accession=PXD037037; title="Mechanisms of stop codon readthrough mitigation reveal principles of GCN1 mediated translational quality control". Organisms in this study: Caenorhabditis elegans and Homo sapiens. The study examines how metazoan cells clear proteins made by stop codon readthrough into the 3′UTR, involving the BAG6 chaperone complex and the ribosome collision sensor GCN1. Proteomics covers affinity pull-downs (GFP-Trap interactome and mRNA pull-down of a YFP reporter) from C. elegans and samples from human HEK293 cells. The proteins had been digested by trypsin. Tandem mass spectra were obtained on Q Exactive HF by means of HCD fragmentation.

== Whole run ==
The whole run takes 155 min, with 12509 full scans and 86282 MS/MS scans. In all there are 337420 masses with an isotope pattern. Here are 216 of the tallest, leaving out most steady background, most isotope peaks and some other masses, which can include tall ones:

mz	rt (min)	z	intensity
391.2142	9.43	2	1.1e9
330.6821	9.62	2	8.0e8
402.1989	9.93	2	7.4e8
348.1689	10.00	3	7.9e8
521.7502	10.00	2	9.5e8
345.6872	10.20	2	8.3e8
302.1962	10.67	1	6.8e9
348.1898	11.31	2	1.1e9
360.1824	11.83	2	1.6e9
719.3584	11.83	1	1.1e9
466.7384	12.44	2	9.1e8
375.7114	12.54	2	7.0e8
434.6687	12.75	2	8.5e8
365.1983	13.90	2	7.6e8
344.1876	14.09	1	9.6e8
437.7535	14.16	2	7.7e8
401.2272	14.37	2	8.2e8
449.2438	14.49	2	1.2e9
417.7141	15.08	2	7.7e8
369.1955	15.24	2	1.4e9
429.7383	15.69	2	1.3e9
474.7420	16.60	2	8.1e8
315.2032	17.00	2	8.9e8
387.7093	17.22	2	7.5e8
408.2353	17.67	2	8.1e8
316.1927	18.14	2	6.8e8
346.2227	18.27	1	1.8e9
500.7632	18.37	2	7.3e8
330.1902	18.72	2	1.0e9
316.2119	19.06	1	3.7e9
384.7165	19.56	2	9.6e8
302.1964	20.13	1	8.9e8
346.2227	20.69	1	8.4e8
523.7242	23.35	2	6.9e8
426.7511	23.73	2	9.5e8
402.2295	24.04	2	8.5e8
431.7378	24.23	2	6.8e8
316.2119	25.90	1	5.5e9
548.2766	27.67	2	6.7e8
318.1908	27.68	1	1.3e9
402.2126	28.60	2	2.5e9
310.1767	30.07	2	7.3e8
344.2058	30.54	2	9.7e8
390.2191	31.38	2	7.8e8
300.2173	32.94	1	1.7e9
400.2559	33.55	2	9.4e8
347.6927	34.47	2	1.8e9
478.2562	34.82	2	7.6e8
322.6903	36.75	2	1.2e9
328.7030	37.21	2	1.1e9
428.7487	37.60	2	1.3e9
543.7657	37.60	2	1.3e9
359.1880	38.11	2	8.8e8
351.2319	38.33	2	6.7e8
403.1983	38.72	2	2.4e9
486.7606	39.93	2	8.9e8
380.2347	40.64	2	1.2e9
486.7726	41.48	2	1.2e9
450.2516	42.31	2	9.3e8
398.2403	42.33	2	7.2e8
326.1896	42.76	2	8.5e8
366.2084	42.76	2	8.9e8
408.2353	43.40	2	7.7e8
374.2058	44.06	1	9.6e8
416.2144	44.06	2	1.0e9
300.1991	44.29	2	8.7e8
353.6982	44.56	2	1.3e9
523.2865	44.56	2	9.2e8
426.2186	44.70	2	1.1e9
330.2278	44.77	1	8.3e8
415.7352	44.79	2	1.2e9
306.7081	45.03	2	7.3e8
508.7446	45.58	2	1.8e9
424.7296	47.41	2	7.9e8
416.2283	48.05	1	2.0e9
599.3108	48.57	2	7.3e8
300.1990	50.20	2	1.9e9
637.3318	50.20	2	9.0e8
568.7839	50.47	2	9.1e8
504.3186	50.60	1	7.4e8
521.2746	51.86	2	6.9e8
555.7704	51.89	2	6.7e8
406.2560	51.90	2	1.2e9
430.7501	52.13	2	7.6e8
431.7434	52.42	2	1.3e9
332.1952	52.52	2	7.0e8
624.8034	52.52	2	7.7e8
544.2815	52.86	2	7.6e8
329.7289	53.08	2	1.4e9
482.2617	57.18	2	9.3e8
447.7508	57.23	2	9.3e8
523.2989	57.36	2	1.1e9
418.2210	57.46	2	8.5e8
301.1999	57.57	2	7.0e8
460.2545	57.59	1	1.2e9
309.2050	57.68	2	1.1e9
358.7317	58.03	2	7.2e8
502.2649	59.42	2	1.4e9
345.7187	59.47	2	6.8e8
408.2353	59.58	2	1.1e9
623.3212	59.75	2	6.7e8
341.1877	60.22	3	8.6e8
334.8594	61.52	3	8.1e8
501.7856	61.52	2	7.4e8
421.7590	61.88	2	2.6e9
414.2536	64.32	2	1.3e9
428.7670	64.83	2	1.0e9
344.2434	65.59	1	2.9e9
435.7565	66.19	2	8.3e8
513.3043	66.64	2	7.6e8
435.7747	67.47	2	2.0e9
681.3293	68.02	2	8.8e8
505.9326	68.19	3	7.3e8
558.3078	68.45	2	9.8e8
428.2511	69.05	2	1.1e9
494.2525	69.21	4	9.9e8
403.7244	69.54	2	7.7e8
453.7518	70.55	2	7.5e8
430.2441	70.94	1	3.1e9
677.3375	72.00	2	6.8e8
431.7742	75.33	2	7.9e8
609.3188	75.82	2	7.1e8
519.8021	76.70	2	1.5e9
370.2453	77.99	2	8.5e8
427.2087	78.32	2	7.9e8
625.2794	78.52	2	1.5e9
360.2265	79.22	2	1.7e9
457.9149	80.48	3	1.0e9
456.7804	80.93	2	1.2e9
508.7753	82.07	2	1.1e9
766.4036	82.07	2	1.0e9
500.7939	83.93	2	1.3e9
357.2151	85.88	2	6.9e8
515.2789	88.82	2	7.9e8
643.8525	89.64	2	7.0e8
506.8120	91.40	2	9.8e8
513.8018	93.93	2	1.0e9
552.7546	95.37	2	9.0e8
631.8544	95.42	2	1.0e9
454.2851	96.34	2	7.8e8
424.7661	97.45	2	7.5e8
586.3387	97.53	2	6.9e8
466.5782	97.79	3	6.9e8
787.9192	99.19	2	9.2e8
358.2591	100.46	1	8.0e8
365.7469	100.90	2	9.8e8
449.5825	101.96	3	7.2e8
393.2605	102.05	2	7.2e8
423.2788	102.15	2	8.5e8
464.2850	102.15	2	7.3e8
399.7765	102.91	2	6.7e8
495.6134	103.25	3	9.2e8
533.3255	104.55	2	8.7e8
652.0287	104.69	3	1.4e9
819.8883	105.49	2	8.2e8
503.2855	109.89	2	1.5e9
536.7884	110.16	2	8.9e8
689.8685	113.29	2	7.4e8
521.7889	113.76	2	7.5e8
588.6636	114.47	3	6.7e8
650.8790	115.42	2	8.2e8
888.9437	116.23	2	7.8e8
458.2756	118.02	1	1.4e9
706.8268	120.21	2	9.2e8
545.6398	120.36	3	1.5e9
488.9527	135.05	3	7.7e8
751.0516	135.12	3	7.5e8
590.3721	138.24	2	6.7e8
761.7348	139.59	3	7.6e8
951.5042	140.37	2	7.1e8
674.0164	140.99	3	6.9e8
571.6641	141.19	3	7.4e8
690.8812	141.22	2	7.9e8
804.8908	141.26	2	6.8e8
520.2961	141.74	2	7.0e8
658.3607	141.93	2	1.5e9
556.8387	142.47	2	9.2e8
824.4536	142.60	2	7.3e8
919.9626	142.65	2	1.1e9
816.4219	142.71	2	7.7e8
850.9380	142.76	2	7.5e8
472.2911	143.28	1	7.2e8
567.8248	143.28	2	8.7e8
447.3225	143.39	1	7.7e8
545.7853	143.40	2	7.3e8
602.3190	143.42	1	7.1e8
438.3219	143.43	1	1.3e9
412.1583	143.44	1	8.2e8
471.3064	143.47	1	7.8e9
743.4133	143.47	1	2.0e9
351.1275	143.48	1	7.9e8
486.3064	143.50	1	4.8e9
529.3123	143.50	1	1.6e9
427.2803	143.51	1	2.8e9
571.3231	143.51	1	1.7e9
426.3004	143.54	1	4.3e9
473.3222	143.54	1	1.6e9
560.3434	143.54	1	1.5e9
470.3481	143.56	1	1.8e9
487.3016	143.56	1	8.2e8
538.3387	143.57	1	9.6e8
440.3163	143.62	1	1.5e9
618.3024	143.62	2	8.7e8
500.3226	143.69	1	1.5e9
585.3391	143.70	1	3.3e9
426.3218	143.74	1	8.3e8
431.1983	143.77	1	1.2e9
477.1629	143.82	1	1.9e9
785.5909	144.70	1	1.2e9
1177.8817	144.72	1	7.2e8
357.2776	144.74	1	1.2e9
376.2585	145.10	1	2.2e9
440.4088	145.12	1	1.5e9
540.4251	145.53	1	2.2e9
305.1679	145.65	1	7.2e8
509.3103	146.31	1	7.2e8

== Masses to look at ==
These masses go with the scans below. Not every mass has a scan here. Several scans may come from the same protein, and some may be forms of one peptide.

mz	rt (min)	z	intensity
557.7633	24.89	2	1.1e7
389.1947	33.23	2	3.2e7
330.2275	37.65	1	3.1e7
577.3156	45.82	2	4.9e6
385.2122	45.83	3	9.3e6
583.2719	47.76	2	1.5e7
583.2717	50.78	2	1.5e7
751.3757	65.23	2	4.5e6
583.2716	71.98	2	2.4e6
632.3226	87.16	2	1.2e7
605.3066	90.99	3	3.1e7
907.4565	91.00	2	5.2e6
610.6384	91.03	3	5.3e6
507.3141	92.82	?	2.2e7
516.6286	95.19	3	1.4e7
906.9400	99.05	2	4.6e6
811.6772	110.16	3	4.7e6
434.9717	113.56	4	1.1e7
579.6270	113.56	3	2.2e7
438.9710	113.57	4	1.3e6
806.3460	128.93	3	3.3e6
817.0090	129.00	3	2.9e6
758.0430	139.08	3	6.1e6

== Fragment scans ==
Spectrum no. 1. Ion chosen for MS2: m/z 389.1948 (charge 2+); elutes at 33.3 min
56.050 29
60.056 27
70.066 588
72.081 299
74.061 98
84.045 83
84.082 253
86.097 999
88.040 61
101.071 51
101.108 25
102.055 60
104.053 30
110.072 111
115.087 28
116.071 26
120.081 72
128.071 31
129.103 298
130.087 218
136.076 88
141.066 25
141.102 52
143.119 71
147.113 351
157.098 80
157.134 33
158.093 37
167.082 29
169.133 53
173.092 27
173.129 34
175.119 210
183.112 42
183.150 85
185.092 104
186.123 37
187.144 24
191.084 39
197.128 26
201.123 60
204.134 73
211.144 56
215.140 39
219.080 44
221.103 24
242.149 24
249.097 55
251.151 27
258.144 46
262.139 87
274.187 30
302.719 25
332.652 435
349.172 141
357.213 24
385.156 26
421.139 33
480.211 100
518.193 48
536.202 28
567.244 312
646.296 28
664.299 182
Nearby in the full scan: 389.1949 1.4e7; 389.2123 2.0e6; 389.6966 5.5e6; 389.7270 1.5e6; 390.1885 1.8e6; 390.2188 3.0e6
Sequences that fit:
- LPSMSDK (prob. 99%)
Protein: CYtochrome P450 family (cyp-14a5, Q27531)
Matched peaks:
m/z 147.113: y1
m/z 262.139: y2
m/z 349.172: y3
m/z 480.211: y4
m/z 567.244: y5
m/z 664.299: y6
m/z 332.652: y6²⁺
m/z 211.144: b2
m/z 129.103: y1-H2O
m/z 130.087: y1-NH3
m/z 183.150: a2
m/z 157.098: internal-PS-CO
m/z 167.082: internal-PS-H2O
m/z 185.092: internal-PS
m/z 191.084: internal-SM-CO
m/z 219.080: internal-SM
m/z 421.139: internal-SMSD
m/z 518.193: internal-PSMSD
m/z 70.066: immonium P
m/z 84.082: immonium K-NH3
m/z 86.097: immonium L/I
m/z 88.040: immonium D
m/z 101.108: immonium K
m/z 104.053: immonium M

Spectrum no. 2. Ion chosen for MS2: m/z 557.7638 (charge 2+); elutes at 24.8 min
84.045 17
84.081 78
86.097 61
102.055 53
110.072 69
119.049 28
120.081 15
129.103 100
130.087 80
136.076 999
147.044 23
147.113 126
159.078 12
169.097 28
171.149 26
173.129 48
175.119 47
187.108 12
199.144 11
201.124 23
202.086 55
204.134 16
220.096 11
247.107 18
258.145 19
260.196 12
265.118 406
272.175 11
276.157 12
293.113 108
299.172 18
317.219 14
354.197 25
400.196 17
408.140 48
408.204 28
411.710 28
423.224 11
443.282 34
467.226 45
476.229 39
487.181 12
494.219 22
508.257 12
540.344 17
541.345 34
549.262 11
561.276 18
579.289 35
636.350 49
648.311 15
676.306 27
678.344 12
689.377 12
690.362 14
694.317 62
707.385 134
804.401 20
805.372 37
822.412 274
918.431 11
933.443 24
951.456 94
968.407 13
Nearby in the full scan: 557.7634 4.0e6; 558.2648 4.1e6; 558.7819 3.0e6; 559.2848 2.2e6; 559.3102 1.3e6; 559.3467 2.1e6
Sequences that fit:
- YEDAGRFEK (prob. 99%)
Protein: CYtochrome P450 family (cyp-14a5, Q27531)
Matched peaks:
m/z 147.113: y1
m/z 276.157: y2
m/z 423.224: y3
m/z 636.350: y5
m/z 707.385: y6
m/z 354.197: y6²⁺
m/z 822.412: y7
m/z 411.710: y7²⁺
m/z 951.456: y8
m/z 476.229: y8²⁺
m/z 293.113: b2
m/z 408.140: b3
m/z 968.407: b8
m/z 129.103: y1-H2O
m/z 130.087: y1-NH3
m/z 258.145: y2-H2O
m/z 689.377: y6-H2O
m/z 690.362: y6-NH3
m/z 804.401: y7-H2O
m/z 933.443: y8-H2O
m/z 467.226: y8-H2O²⁺
m/z 265.118: a2
m/z 400.196: internal-DAGR
m/z 84.045: immonium E-H2O
m/z 84.081: immonium K-NH3
m/z 102.055: immonium E
m/z 120.081: immonium F
m/z 136.076: immonium Y

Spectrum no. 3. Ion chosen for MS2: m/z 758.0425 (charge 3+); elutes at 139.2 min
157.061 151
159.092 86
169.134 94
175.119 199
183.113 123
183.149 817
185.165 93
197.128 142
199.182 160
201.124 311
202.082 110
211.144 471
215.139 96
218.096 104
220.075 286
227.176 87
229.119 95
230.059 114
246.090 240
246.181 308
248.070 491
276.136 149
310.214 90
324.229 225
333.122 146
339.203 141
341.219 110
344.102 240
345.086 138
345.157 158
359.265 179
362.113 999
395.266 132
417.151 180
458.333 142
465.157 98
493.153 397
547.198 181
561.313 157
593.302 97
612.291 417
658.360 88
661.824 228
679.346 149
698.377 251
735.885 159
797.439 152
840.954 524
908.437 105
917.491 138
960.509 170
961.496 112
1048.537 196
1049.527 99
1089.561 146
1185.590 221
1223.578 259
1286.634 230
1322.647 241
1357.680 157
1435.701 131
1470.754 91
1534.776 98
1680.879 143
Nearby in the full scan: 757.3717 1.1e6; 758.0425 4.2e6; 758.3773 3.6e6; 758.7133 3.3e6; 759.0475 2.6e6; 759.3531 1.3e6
Sequences that fit:
- C[Carbamidomethyl]SNMVPILATHMNTEDVLVK (prob. 99%)
Protein: CYtochrome P450 family (cyp-14a5, Q27531)
Matched peaks:
m/z 246.181: y2
m/z 359.265: y3
m/z 458.333: y4
m/z 917.491: y8
m/z 1048.537: y9
m/z 1185.590: y10
m/z 593.302: y10²⁺
m/z 1286.634: y11
m/z 1357.680: y12
m/z 679.346: y12²⁺
m/z 1470.754: y13
m/z 735.885: y13²⁺
m/z 1680.879: y15
m/z 840.954: y15²⁺
m/z 248.070: b2
m/z 362.113: b3
m/z 493.153: b4
m/z 230.059: b2-H2O
m/z 344.102: b3-H2O
m/z 345.086: b3-NH3
m/z 220.075: a2
m/z 465.157: a4
m/z 169.134: internal-VP-CO
m/z 183.149: internal-PI-CO
m/z 197.128: internal-VP
m/z 199.182: internal-IL-CO
m/z 202.082: internal-SN
m/z 211.144: internal-PI
m/z 218.096: internal-NM-CO
m/z 227.176: internal-IL
m/z 246.090: internal-NM
m/z 310.214: internal-VPI
m/z 324.229: internal-PIL
m/z 333.122: internal-SNM
m/z 345.157: internal-NMV
m/z 395.266: internal-PILA
Likely interfering peptide: EVPIQANTDTLEYVHTVWR [z=3] - y1 175.119, b2 229.119, y4 561.313, y5 698.377, y6 797.439, y7 960.509

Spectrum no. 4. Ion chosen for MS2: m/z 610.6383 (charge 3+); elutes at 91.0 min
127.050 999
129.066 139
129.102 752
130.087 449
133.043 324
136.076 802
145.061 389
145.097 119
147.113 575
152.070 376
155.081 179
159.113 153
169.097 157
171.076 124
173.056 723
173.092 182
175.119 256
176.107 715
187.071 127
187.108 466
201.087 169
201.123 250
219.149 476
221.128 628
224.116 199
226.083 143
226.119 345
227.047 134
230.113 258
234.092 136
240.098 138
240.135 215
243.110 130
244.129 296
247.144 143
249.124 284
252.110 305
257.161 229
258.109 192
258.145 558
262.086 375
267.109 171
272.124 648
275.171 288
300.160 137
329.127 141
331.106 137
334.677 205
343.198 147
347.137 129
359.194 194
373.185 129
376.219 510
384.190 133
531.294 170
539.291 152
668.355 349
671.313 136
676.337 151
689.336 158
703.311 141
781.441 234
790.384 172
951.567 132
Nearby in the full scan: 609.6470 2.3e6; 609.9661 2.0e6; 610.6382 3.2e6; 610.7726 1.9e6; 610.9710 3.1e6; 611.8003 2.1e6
Sequences that fit:
- QNM[Oxidation]PYTQAVIHEVQR (prob. 90%)
Protein: CYtochrome P450 family (cyp-14a5, Q27531)
Matched peaks:
m/z 175.119: y1
m/z 531.294: y4
m/z 668.355: y5
m/z 334.677: y5²⁺
m/z 781.441: y6
m/z 243.110: b2
m/z 226.083: b2-NH3
m/z 136.076: immonium Y

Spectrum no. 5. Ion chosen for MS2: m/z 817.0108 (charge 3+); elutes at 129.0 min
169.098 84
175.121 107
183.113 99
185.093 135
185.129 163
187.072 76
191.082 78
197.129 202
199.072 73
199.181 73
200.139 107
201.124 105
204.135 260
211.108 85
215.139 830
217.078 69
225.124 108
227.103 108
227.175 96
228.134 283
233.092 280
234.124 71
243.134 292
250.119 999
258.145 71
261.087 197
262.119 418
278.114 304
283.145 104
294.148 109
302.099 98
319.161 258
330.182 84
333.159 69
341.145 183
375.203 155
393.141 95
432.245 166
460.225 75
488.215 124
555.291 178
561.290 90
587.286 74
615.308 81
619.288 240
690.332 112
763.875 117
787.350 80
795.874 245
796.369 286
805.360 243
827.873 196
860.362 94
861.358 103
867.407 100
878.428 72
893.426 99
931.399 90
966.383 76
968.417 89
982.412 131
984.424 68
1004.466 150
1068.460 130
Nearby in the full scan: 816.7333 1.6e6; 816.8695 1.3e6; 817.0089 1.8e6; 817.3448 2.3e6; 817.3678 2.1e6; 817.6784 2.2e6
Sequences that fit:
- NYDGESEPENFVHAYM[Oxidation]QQM[Oxidation]K (prob. 90%)
Protein: CYtochrome P450 family (cyp-14a5, Q27531)
Matched peaks:
m/z 294.148: y2
m/z 860.362: y6
m/z 931.399: y7
m/z 1068.460: y8
m/z 827.873: y13²⁺
m/z 278.114: b2
m/z 393.141: b3
m/z 796.369: y6-CH4SO
m/z 867.407: y7-CH4SO
m/z 1004.466: y8-CH4SO
m/z 795.874: y13-CH4SO²⁺
m/z 261.087: b2-NH3
m/z 250.119: a2
m/z 302.099: internal-DGE
m/z 341.145: internal-PEN
m/z 488.215: internal-PENF
m/z 587.286: internal-PENFV
m/z 861.358: y6 iso1

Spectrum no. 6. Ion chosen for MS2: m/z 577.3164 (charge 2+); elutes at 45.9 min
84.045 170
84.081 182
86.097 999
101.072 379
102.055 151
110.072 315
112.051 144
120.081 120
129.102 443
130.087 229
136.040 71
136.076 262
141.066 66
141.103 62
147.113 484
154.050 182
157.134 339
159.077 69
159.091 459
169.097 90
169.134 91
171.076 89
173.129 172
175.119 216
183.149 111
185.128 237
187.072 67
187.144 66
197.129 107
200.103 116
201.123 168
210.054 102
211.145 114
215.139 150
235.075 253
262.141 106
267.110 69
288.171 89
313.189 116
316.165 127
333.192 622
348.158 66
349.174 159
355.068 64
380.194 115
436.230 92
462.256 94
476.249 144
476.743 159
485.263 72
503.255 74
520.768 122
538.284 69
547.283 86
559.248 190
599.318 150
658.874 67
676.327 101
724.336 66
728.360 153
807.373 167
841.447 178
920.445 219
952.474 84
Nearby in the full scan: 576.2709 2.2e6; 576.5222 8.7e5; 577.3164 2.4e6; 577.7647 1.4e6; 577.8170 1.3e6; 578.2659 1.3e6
Sequences that fit:
- LAQLEHISDK (prob. 99%)
Protein: CYtochrome P450 family (cyp-14a5, Q27531)
Matched peaks:
m/z 147.113: y1
m/z 262.141: y2
m/z 349.174: y3
m/z 462.256: y4
m/z 599.318: y5
m/z 728.360: y6
m/z 841.447: y7
m/z 485.263: y8²⁺
m/z 520.768: y9²⁺
m/z 185.128: b2
m/z 313.189: b3
m/z 129.102: y1-H2O
m/z 130.087: y1-NH3
m/z 952.474: y8-NH3
m/z 476.249: y8-H2O²⁺
m/z 476.743: y8-NH3²⁺
m/z 538.284: b5-NH3
m/z 157.134: a2
m/z 380.194: internal-LEH
m/z 84.045: immonium E-H2O
m/z 84.081: immonium K-NH3
m/z 86.097: immonium L/I
m/z 101.072: immonium Q
m/z 102.055: immonium E
m/z 110.072: immonium H

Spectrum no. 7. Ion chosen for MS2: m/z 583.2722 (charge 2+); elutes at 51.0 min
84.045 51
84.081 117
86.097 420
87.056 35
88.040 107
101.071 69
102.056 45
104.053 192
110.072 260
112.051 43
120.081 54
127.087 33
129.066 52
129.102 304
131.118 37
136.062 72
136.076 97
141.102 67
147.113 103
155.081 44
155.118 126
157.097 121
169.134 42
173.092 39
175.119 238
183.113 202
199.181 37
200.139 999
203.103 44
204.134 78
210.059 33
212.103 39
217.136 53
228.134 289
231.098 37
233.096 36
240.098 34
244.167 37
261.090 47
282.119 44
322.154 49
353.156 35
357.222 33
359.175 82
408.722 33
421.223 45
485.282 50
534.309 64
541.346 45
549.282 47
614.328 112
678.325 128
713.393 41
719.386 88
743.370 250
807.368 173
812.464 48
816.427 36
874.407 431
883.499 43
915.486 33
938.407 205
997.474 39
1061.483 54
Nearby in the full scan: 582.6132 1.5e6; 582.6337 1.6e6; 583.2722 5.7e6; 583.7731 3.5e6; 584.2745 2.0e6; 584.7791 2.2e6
Sequences that fit:
- NLMEEQVM[Oxidation]R (prob. 99%)
Protein: CYtochrome P450 family (cyp-14a5, Q27531)
Matched peaks:
m/z 175.119: y1
m/z 322.154: y2
m/z 421.223: y3
m/z 549.282: y4
m/z 678.325: y5
m/z 807.368: y6
m/z 938.407: y7
m/z 228.134: b2
m/z 359.175: b3
m/z 357.222: y3-CH4SO
m/z 485.282: y4-CH4SO
m/z 614.328: y5-CH4SO
m/z 743.370: y6-CH4SO
m/z 874.407: y7-CH4SO
m/z 87.056: a1
m/z 200.139: a2
m/z 233.096: internal-ME-CO
m/z 261.090: internal-ME
m/z 84.045: immonium E-H2O
m/z 86.097: immonium L/I
m/z 101.071: immonium Q
m/z 102.056: immonium E
m/z 104.053: immonium M

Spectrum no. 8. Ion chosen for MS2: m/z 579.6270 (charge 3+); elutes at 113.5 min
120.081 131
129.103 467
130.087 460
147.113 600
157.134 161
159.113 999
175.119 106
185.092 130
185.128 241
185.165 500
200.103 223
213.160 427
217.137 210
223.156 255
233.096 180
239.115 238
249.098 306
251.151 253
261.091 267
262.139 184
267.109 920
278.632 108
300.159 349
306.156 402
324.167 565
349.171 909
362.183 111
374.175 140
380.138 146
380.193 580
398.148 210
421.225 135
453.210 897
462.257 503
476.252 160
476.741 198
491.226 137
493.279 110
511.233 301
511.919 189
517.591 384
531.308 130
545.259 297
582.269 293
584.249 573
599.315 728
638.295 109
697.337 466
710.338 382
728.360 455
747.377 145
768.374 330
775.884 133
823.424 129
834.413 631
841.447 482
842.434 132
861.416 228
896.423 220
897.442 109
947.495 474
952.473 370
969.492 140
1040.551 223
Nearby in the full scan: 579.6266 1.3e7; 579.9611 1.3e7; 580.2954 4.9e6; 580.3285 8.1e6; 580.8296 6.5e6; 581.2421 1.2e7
Relative to scan 6, this peptide measures about 583.24 Da heavier. The peaks in common include scan 6's y1, y2, y3, y4, y5, y6 and y7. Shifted by that mass: scan 6's b2 to 768.374 (b7 here), b3 to 896.423 (b8 here).
Sequences that fit:
- SVHEMLAQLEHISDK (prob. 99%)
Protein: CYtochrome P450 family (cyp-14a5, Q27531)
Matched peaks:
m/z 147.113: y1
m/z 262.139: y2
m/z 349.171: y3
m/z 462.257: y4
m/z 599.315: y5
m/z 300.159: y5²⁺
m/z 728.360: y6
m/z 841.447: y7
m/z 421.225: y7²⁺
m/z 969.492: y8
m/z 1040.551: y9
m/z 775.884: y13²⁺
m/z 517.591: y13³⁺
m/z 324.167: b3
m/z 453.210: b4
m/z 584.249: b5
m/z 697.337: b6
m/z 768.374: b7
m/z 896.423: b8
m/z 129.103: y1-H2O
m/z 130.087: y1-NH3
m/z 710.338: y6-H2O
m/z 823.424: y7-H2O
m/z 952.473: y8-NH3
m/z 476.252: y8-H2O²⁺
m/z 476.741: y8-NH3²⁺
m/z 306.156: b3-H2O
m/z 159.113: a2
m/z 157.134: internal-LA-CO
m/z 185.128: internal-LA
m/z 200.103: internal-AQ
m/z 223.156: internal-HI-CO
m/z 233.096: internal-EM-CO
m/z 239.115: internal-HE-CO
m/z 249.098: internal-HE-H2O
m/z 251.151: internal-HI
m/z 261.091: internal-EM
m/z 267.109: internal-HE
m/z 362.183: internal-LEH-H2O
m/z 374.175: internal-EML
m/z 380.138: internal-HEM-H2O
m/z 380.193: internal-LEH
m/z 398.148: internal-HEM
m/z 493.279: internal-LEHI
m/z 511.233: internal-HEML

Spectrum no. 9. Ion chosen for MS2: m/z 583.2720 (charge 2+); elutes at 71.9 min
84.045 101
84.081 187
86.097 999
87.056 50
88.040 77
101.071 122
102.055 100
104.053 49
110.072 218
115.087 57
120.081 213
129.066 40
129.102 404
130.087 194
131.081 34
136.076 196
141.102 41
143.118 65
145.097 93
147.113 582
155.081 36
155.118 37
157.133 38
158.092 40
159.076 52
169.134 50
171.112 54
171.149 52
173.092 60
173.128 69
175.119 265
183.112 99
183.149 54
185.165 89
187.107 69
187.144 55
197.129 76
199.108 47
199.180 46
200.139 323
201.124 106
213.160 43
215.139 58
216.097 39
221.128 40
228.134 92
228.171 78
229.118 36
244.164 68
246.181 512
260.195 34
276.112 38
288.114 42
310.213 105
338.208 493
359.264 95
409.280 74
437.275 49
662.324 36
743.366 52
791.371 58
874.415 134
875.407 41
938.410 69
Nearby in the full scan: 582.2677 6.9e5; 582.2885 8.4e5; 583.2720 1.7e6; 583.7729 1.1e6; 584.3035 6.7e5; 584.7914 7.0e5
Same precursor as scan 7, but 21 min later. A modification may sit on another residue here, which would move the fragments between the two sites. Recurring here: scan 7's b2, y1 and y7.
Sequences that fit:
- NLM[Oxidation]EEQVMR (prob. 98%)
Protein: CYtochrome P450 family (cyp-14a5, Q27531)
Matched peaks:
m/z 175.119: y1
m/z 662.324: y5
m/z 791.371: y6
m/z 938.410: y7
m/z 228.134: b2
m/z 158.092: y1-NH3
m/z 874.415: y7-CH4SO
m/z 87.056: a1
m/z 200.139: a2
m/z 84.045: immonium E-H2O
m/z 86.097: immonium L/I
m/z 101.071: immonium Q
m/z 102.055: immonium E
m/z 104.053: immonium M

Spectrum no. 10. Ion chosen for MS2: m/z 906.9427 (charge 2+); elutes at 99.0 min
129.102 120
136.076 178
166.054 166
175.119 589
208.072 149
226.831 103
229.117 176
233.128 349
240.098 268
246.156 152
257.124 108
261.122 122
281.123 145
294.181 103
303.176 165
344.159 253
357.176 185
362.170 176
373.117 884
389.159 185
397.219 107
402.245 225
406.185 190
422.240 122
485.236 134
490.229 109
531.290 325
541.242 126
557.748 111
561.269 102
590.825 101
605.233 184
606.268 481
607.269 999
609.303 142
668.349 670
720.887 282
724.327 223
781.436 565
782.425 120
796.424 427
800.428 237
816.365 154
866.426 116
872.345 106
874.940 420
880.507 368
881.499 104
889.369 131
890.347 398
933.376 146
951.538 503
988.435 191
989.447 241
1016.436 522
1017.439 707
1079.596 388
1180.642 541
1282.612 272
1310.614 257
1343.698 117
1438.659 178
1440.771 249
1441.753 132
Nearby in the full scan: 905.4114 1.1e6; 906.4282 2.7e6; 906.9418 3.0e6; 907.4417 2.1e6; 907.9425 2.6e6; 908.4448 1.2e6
Relative to scan 4, this peptide measures about 17.02 Da lighter. Shared peaks include that scan's y1, y4, y5 and y6.
Sequences that fit:
- [Gln->pyro-Glu]-QNM[Oxidation]PYTQAVIHEVQR (prob. 99%)
Protein: CYtochrome P450 family (cyp-14a5, Q27531)
Matched peaks:
m/z 175.119: y1
m/z 303.176: y2
m/z 402.245: y3
m/z 531.290: y4
m/z 668.349: y5
m/z 781.436: y6
m/z 880.507: y7
m/z 951.538: y8
m/z 1079.596: y9
m/z 1180.642: y10
m/z 590.825: y10²⁺
m/z 1343.698: y11
m/z 1440.771: y12
m/z 720.887: y12²⁺
m/z 373.117: b3
m/z 933.376: b8
m/z 208.072: b2-H2O
m/z 874.940: prec-CH4SO²⁺
m/z 344.159: internal-PYT-H2O
m/z 357.176: internal-EVQ
m/z 362.170: internal-PYT
m/z 490.229: internal-PYTQ
m/z 561.269: internal-PYTQA
m/z 136.076: immonium Y

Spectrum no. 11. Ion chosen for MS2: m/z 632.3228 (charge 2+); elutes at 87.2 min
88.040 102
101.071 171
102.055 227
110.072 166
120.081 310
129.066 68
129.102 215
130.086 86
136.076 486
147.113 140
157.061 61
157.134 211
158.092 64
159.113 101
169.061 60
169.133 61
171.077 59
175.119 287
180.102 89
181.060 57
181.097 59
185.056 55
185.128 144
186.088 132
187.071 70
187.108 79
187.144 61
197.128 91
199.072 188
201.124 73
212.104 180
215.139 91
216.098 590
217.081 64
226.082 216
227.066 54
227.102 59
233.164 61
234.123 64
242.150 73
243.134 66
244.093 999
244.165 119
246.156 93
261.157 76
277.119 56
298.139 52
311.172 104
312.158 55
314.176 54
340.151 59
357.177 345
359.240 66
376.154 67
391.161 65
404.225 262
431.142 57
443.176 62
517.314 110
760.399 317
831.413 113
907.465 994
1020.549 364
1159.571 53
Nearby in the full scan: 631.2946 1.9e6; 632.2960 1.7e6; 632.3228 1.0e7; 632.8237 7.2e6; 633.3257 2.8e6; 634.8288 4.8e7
Sequences that fit:
- NEIFENIGTAR (prob. 99%)
Protein: CYtochrome P450 family (cyp-14a5, Q27531)
Matched peaks:
m/z 175.119: y1
m/z 246.156: y2
m/z 404.225: y4
m/z 517.314: y5
m/z 760.399: y7
m/z 907.465: y8
m/z 1020.549: y9
m/z 244.093: b2
m/z 357.177: b3
m/z 158.092: y1-NH3
m/z 226.082: b2-H2O
m/z 227.066: b2-NH3
m/z 340.151: b3-NH3
m/z 216.098: a2
m/z 215.139: internal-EI-CO
m/z 243.134: internal-EI
m/z 277.119: internal-FE
m/z 391.161: internal-FEN
m/z 102.055: immonium E
m/z 120.081: immonium F

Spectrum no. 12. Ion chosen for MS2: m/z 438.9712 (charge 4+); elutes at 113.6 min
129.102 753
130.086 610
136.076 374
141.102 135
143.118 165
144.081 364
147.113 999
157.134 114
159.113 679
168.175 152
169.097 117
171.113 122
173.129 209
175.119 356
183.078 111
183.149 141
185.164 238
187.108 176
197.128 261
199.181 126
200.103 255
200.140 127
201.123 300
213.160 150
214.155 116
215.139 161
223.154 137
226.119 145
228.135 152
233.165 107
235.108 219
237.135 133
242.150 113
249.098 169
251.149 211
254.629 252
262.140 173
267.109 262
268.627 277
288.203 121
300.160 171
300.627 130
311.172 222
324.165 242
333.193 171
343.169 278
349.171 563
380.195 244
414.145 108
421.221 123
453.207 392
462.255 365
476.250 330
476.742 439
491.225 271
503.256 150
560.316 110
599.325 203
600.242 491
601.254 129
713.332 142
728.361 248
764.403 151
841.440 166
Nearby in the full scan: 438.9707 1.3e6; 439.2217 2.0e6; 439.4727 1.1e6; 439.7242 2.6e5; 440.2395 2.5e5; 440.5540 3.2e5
Compared with scan 8, the neutral mass is about 16.00 Da heavier. Recurring here: that scan's y2, y3, y4, y5, y5²⁺, y6, y7 and y7²⁺. Moved by the same mass: scan 8's b5 to 600.242, b6 to 713.332.
Sequences that fit:
- SVHEM[Oxidation]LAQLEHISDK (prob. 99%)
Protein: CYtochrome P450 family (cyp-14a5, Q27531)
Matched peaks:
m/z 147.113: y1
m/z 262.140: y2
m/z 349.171: y3
m/z 462.255: y4
m/z 599.325: y5
m/z 300.160: y5²⁺
m/z 728.361: y6
m/z 841.440: y7
m/z 421.221: y7²⁺
m/z 187.108: b2
m/z 324.165: b3
m/z 453.207: b4
m/z 600.242: b5
m/z 300.627: b5²⁺
m/z 713.332: b6
m/z 129.102: y1-H2O
m/z 130.086: y1-NH3
m/z 476.250: y8-H2O²⁺
m/z 476.742: y8-NH3²⁺
m/z 169.097: b2-H2O
m/z 159.113: a2
m/z 173.129: internal-IS-CO
m/z 200.103: internal-AQ
m/z 201.123: internal-IS
m/z 214.155: internal-QL-CO
m/z 223.154: internal-HI-CO
m/z 237.135: internal-VH
m/z 242.150: internal-QL
m/z 249.098: internal-HE-H2O
m/z 251.149: internal-HI
m/z 267.109: internal-HE
m/z 380.195: internal-LEH
m/z 414.145: internal-HEM[Oxidation]

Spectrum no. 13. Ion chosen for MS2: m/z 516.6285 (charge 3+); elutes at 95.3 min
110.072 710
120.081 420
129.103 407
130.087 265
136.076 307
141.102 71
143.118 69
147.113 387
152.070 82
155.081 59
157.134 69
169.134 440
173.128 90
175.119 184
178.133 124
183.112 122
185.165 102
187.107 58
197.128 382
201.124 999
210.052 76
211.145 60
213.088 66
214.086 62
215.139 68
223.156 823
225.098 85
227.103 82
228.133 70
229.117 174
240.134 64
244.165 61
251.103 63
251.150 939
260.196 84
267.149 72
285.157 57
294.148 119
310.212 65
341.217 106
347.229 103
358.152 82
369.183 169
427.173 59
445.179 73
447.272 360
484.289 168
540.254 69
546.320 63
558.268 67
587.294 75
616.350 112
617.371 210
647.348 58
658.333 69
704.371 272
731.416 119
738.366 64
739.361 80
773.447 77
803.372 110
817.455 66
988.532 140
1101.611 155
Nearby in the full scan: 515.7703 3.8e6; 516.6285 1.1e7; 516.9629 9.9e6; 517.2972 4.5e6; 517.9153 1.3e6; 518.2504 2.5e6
Sequences that fit:
- HLPVIGNLGYHSIK (prob. 99%)
Protein: CYtochrome P450 family (cyp-14a5, Q27531)
Matched peaks:
m/z 147.113: y1
m/z 260.196: y2
m/z 347.229: y3
m/z 484.289: y4
m/z 647.348: y5
m/z 704.371: y6
m/z 817.455: y7
m/z 988.532: y9
m/z 1101.611: y10
m/z 251.150: b2
m/z 447.272: b4
m/z 617.371: b6
m/z 731.416: b7
m/z 129.103: y1-H2O
m/z 130.087: y1-NH3
m/z 223.156: a2
m/z 169.134: internal-PV-CO
m/z 173.128: internal-SI-CO
m/z 183.112: internal-SI-H2O
m/z 197.128: internal-PV
m/z 201.124: internal-SI
m/z 211.145: internal-LP
m/z 225.098: internal-HS
m/z 228.133: internal-NL
m/z 285.157: internal-IGN
m/z 310.212: internal-LPV
m/z 358.152: internal-GYH
m/z 445.179: internal-GYHS
m/z 110.072: immonium H
m/z 136.076: immonium Y

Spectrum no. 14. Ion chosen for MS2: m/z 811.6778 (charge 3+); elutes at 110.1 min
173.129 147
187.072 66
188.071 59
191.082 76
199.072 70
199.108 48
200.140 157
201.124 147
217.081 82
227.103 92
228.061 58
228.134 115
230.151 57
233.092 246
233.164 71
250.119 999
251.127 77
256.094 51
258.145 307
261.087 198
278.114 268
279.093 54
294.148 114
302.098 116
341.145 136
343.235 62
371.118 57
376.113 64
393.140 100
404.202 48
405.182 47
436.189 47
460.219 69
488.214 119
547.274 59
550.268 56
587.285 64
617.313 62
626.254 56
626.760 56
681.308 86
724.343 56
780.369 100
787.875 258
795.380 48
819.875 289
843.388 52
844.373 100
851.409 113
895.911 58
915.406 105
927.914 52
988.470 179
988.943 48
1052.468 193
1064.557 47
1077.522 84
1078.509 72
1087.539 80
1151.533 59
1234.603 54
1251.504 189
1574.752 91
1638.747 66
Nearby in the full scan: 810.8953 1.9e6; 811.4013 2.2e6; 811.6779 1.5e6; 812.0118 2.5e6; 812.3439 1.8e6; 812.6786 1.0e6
Relative to scan 5, the neutral mass is about 16.00 Da lighter. Recurring here: that scan's b2, b3 and y2. Shifted by that mass, divided by the ion's charge: scan 5's y6 to 844.373, y7 to 915.406, y8 to 1052.468, y13²⁺ to 819.875.
Sequences that fit:
- NYDGESEPENFVHAYMQQM[Oxidation]K (prob. 99%)
Protein: CYtochrome P450 family (cyp-14a5, Q27531)
Matched peaks:
m/z 294.148: y2
m/z 550.268: y4
m/z 681.308: y5
m/z 844.373: y6
m/z 915.406: y7
m/z 1052.468: y8
m/z 1151.533: y9
m/z 1638.747: y13
m/z 819.875: y13²⁺
m/z 927.914: y15²⁺
m/z 278.114: b2
m/z 393.140: b3
m/z 230.151: y2-CH4SO
m/z 405.182: y3-NH3
m/z 617.313: y5-CH4SO
m/z 780.369: y6-CH4SO
m/z 851.409: y7-CH4SO
m/z 988.470: y8-CH4SO
m/z 1087.539: y9-CH4SO
m/z 1234.603: y10-CH4SO
m/z 1574.752: y13-CH4SO
m/z 787.875: y13-CH4SO²⁺
m/z 895.911: y15-CH4SO²⁺
m/z 261.087: b2-NH3
m/z 376.113: b3-NH3
m/z 250.119: a2
m/z 302.098: internal-DGE
m/z 341.145: internal-PEN
m/z 488.214: internal-PENF
m/z 587.285: internal-PENFV
m/z 724.343: internal-PENFVH

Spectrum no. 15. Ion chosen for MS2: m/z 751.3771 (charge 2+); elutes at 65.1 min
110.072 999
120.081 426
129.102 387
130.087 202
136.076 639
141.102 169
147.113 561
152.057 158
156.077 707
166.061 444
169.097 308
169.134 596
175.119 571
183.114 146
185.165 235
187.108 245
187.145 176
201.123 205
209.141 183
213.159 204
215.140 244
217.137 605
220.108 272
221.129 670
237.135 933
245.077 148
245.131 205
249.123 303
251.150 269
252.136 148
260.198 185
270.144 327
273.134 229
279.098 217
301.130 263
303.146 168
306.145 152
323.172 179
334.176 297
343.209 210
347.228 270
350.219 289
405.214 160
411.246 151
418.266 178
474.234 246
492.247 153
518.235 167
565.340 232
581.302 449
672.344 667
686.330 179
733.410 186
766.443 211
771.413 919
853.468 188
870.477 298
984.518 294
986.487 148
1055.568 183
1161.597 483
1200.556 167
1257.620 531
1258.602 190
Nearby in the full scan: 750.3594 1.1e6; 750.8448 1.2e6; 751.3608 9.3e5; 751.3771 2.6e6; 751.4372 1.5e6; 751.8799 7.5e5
Sequences that fit:
- LMSDANVVSQNPAR (prob. 99%)
Protein: Serine/threonine-protein kinase plk-1 (plk-1, P34331)
Matched peaks:
m/z 175.119: y1
m/z 343.209: y3
m/z 672.344: y6
m/z 771.413: y7
m/z 870.477: y8
m/z 984.518: y9
m/z 1055.568: y10
m/z 1257.620: y12
m/z 245.131: b2
m/z 518.235: b5
m/z 853.468: y8-NH3
m/z 686.330: y13-NH3²⁺
m/z 217.137: a2

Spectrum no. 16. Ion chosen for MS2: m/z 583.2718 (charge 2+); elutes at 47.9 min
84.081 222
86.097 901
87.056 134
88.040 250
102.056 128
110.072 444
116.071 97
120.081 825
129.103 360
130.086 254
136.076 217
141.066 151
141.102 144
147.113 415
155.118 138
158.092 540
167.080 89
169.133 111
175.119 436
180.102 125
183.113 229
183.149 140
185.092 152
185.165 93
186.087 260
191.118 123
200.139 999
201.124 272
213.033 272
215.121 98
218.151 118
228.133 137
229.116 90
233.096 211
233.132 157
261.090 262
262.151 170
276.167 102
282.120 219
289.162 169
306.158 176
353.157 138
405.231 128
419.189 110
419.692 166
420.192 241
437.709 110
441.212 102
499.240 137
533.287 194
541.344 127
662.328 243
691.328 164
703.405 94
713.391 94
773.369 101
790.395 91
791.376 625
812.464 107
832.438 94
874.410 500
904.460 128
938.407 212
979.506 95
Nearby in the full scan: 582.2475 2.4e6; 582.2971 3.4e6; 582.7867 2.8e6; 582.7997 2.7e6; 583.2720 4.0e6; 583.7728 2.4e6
Same precursor as scan 9, but 24 min earlier. The peaks in common include that scan's b2, y1, y5, y6 and y7.
Sequences that fit:
- NLM[Oxidation]EEQVMR (prob. 99%)
Protein: CYtochrome P450 family (cyp-14a5, Q27531)
Matched peaks:
m/z 175.119: y1
m/z 306.158: y2
m/z 405.231: y3
m/z 533.287: y4
m/z 662.328: y5
m/z 791.376: y6
m/z 938.407: y7
m/z 228.133: b2
m/z 158.092: y1-NH3
m/z 773.369: y6-H2O
m/z 874.410: y7-CH4SO
m/z 87.056: a1
m/z 200.139: a2
m/z 86.097: immonium L/I
m/z 102.056: immonium E
Likely interfering peptide: SGHAVGDIPGVR [z=2] - b3 282.120, b4 353.157, y5 541.344, y7 713.391, y8 812.464

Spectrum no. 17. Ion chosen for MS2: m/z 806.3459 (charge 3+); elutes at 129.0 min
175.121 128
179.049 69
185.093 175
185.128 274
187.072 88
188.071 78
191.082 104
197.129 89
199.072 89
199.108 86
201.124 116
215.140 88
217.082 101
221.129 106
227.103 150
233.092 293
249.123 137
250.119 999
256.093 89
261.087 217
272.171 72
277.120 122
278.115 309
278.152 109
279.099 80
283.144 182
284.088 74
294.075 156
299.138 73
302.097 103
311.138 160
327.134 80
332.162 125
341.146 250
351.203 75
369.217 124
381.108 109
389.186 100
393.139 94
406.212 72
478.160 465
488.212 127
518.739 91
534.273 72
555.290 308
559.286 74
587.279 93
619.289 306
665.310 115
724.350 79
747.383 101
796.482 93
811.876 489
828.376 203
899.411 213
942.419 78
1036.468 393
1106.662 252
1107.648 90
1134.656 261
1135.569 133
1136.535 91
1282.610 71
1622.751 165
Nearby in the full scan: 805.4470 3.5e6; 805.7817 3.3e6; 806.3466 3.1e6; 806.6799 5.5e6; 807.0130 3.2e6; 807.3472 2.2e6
Compared with scan 14, the neutral mass is about 16.00 Da lighter. Recurring here: scan 14's b2 and b3. Moved by the same mass: scan 14's y2 to 278.152, y4 to 534.273, y5 to 665.310, y6 to 828.376, y7 to 899.411.
Sequences that fit:
- NYDGESEPENFVHAYMQQMK (prob. 99%)
Protein: CYtochrome P450 family (cyp-14a5, Q27531)
Matched peaks:
m/z 278.152: y2
m/z 406.212: y3
m/z 534.273: y4
m/z 665.310: y5
m/z 828.376: y6
m/z 899.411: y7
m/z 1036.468: y8
m/z 518.739: y8²⁺
m/z 1282.610: y10
m/z 1622.751: y13
m/z 811.876: y13²⁺
m/z 278.115: b2
m/z 393.139: b3
m/z 389.186: y3-NH3
m/z 261.087: b2-NH3
m/z 250.119: a2
m/z 284.088: internal-DGE-H2O
m/z 302.097: internal-DGE
m/z 341.146: internal-PEN
m/z 488.212: internal-PENF
m/z 587.279: internal-PENFV

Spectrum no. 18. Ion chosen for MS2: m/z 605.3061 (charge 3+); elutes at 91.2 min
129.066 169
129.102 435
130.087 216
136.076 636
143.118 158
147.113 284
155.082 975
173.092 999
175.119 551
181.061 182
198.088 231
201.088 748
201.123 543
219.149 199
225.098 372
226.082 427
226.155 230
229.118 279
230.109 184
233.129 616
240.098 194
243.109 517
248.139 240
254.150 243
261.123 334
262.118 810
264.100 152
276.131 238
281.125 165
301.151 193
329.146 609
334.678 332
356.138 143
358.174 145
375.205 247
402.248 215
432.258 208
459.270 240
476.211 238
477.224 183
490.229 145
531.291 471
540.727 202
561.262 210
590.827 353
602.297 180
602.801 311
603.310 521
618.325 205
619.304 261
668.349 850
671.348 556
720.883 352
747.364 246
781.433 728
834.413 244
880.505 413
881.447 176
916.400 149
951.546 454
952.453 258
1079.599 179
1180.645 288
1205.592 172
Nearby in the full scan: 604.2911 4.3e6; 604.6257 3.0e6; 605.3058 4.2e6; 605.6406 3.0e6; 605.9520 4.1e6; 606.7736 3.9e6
Against scan 4, the neutral mass is about 16.00 Da lighter. Shared peaks include scan 4's b2, y1, y4, y5, y5²⁺ and y6.
Sequences that fit:
- QNMPYTQAVIHEVQR (prob. 99%)
Protein: CYtochrome P450 family (cyp-14a5, Q27531)
Matched peaks:
m/z 175.119: y1
m/z 402.248: y3
m/z 531.291: y4
m/z 668.349: y5
m/z 334.678: y5²⁺
m/z 781.433: y6
m/z 880.505: y7
m/z 951.546: y8
m/z 1079.599: y9
m/z 1180.645: y10
m/z 590.827: y10²⁺
m/z 720.883: y12²⁺
m/z 243.109: b2
m/z 834.413: y14-H2O²⁺
m/z 225.098: b2-H2O
m/z 226.082: b2-NH3
m/z 356.138: b3-H2O
m/z 916.400: b8-H2O
m/z 747.364: b13-H2O²⁺
m/z 301.151: internal-TQA
m/z 490.229: internal-PYTQ
m/z 136.076: immonium Y

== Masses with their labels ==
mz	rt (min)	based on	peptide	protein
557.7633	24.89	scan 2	YEDAGRFEK	cyp-14a5
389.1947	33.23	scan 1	LPSMSDK	cyp-14a5
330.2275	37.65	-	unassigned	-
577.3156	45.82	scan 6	LAQLEHISDK	cyp-14a5
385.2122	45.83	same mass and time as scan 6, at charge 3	LAQLEHISDK	cyp-14a5
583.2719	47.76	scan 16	NLM[Oxidation]EEQVMR	cyp-14a5
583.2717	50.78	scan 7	NLMEEQVM[Oxidation]R	cyp-14a5
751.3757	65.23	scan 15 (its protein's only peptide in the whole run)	LMSDANVVSQNPAR	plk-1 (rests on one peptide)
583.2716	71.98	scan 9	NLM[Oxidation]EEQVMR	cyp-14a5
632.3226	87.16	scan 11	NEIFENIGTAR	cyp-14a5
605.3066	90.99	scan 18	QNMPYTQAVIHEVQR	cyp-14a5
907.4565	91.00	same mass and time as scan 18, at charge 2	QNMPYTQAVIHEVQR	cyp-14a5
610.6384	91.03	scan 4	QNM[Oxidation]PYTQAVIHEVQR	cyp-14a5
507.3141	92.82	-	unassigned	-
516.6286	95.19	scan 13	HLPVIGNLGYHSIK	cyp-14a5
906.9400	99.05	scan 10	[Gln->pyro-Glu]-QNM[Oxidation]PYTQAVIHEVQR	cyp-14a5
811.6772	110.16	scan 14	NYDGESEPENFVHAYMQQM[Oxidation]K	cyp-14a5
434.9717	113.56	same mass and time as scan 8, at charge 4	SVHEMLAQLEHISDK	cyp-14a5
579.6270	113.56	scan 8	SVHEMLAQLEHISDK	cyp-14a5
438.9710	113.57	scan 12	SVHEM[Oxidation]LAQLEHISDK	cyp-14a5
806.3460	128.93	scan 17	NYDGESEPENFVHAYMQQMK	cyp-14a5
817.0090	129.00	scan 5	NYDGESEPENFVHAYM[Oxidation]QQM[Oxidation]K	cyp-14a5
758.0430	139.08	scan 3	C[Carbamidomethyl]SNMVPILATHMNTEDVLVK	cyp-14a5

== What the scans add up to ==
- Scans 1, 2, 3, 4, 5, 6, 7, 8, 9, 10, 11, 12, 13, 14, 16, 17 and 18: 10 peptides of CYtochrome P450 family (cyp-14a5, Q27531). These scans cover residues 137-160, 188-196, 224-237, 257-276 and 326-378 of its 492 residues.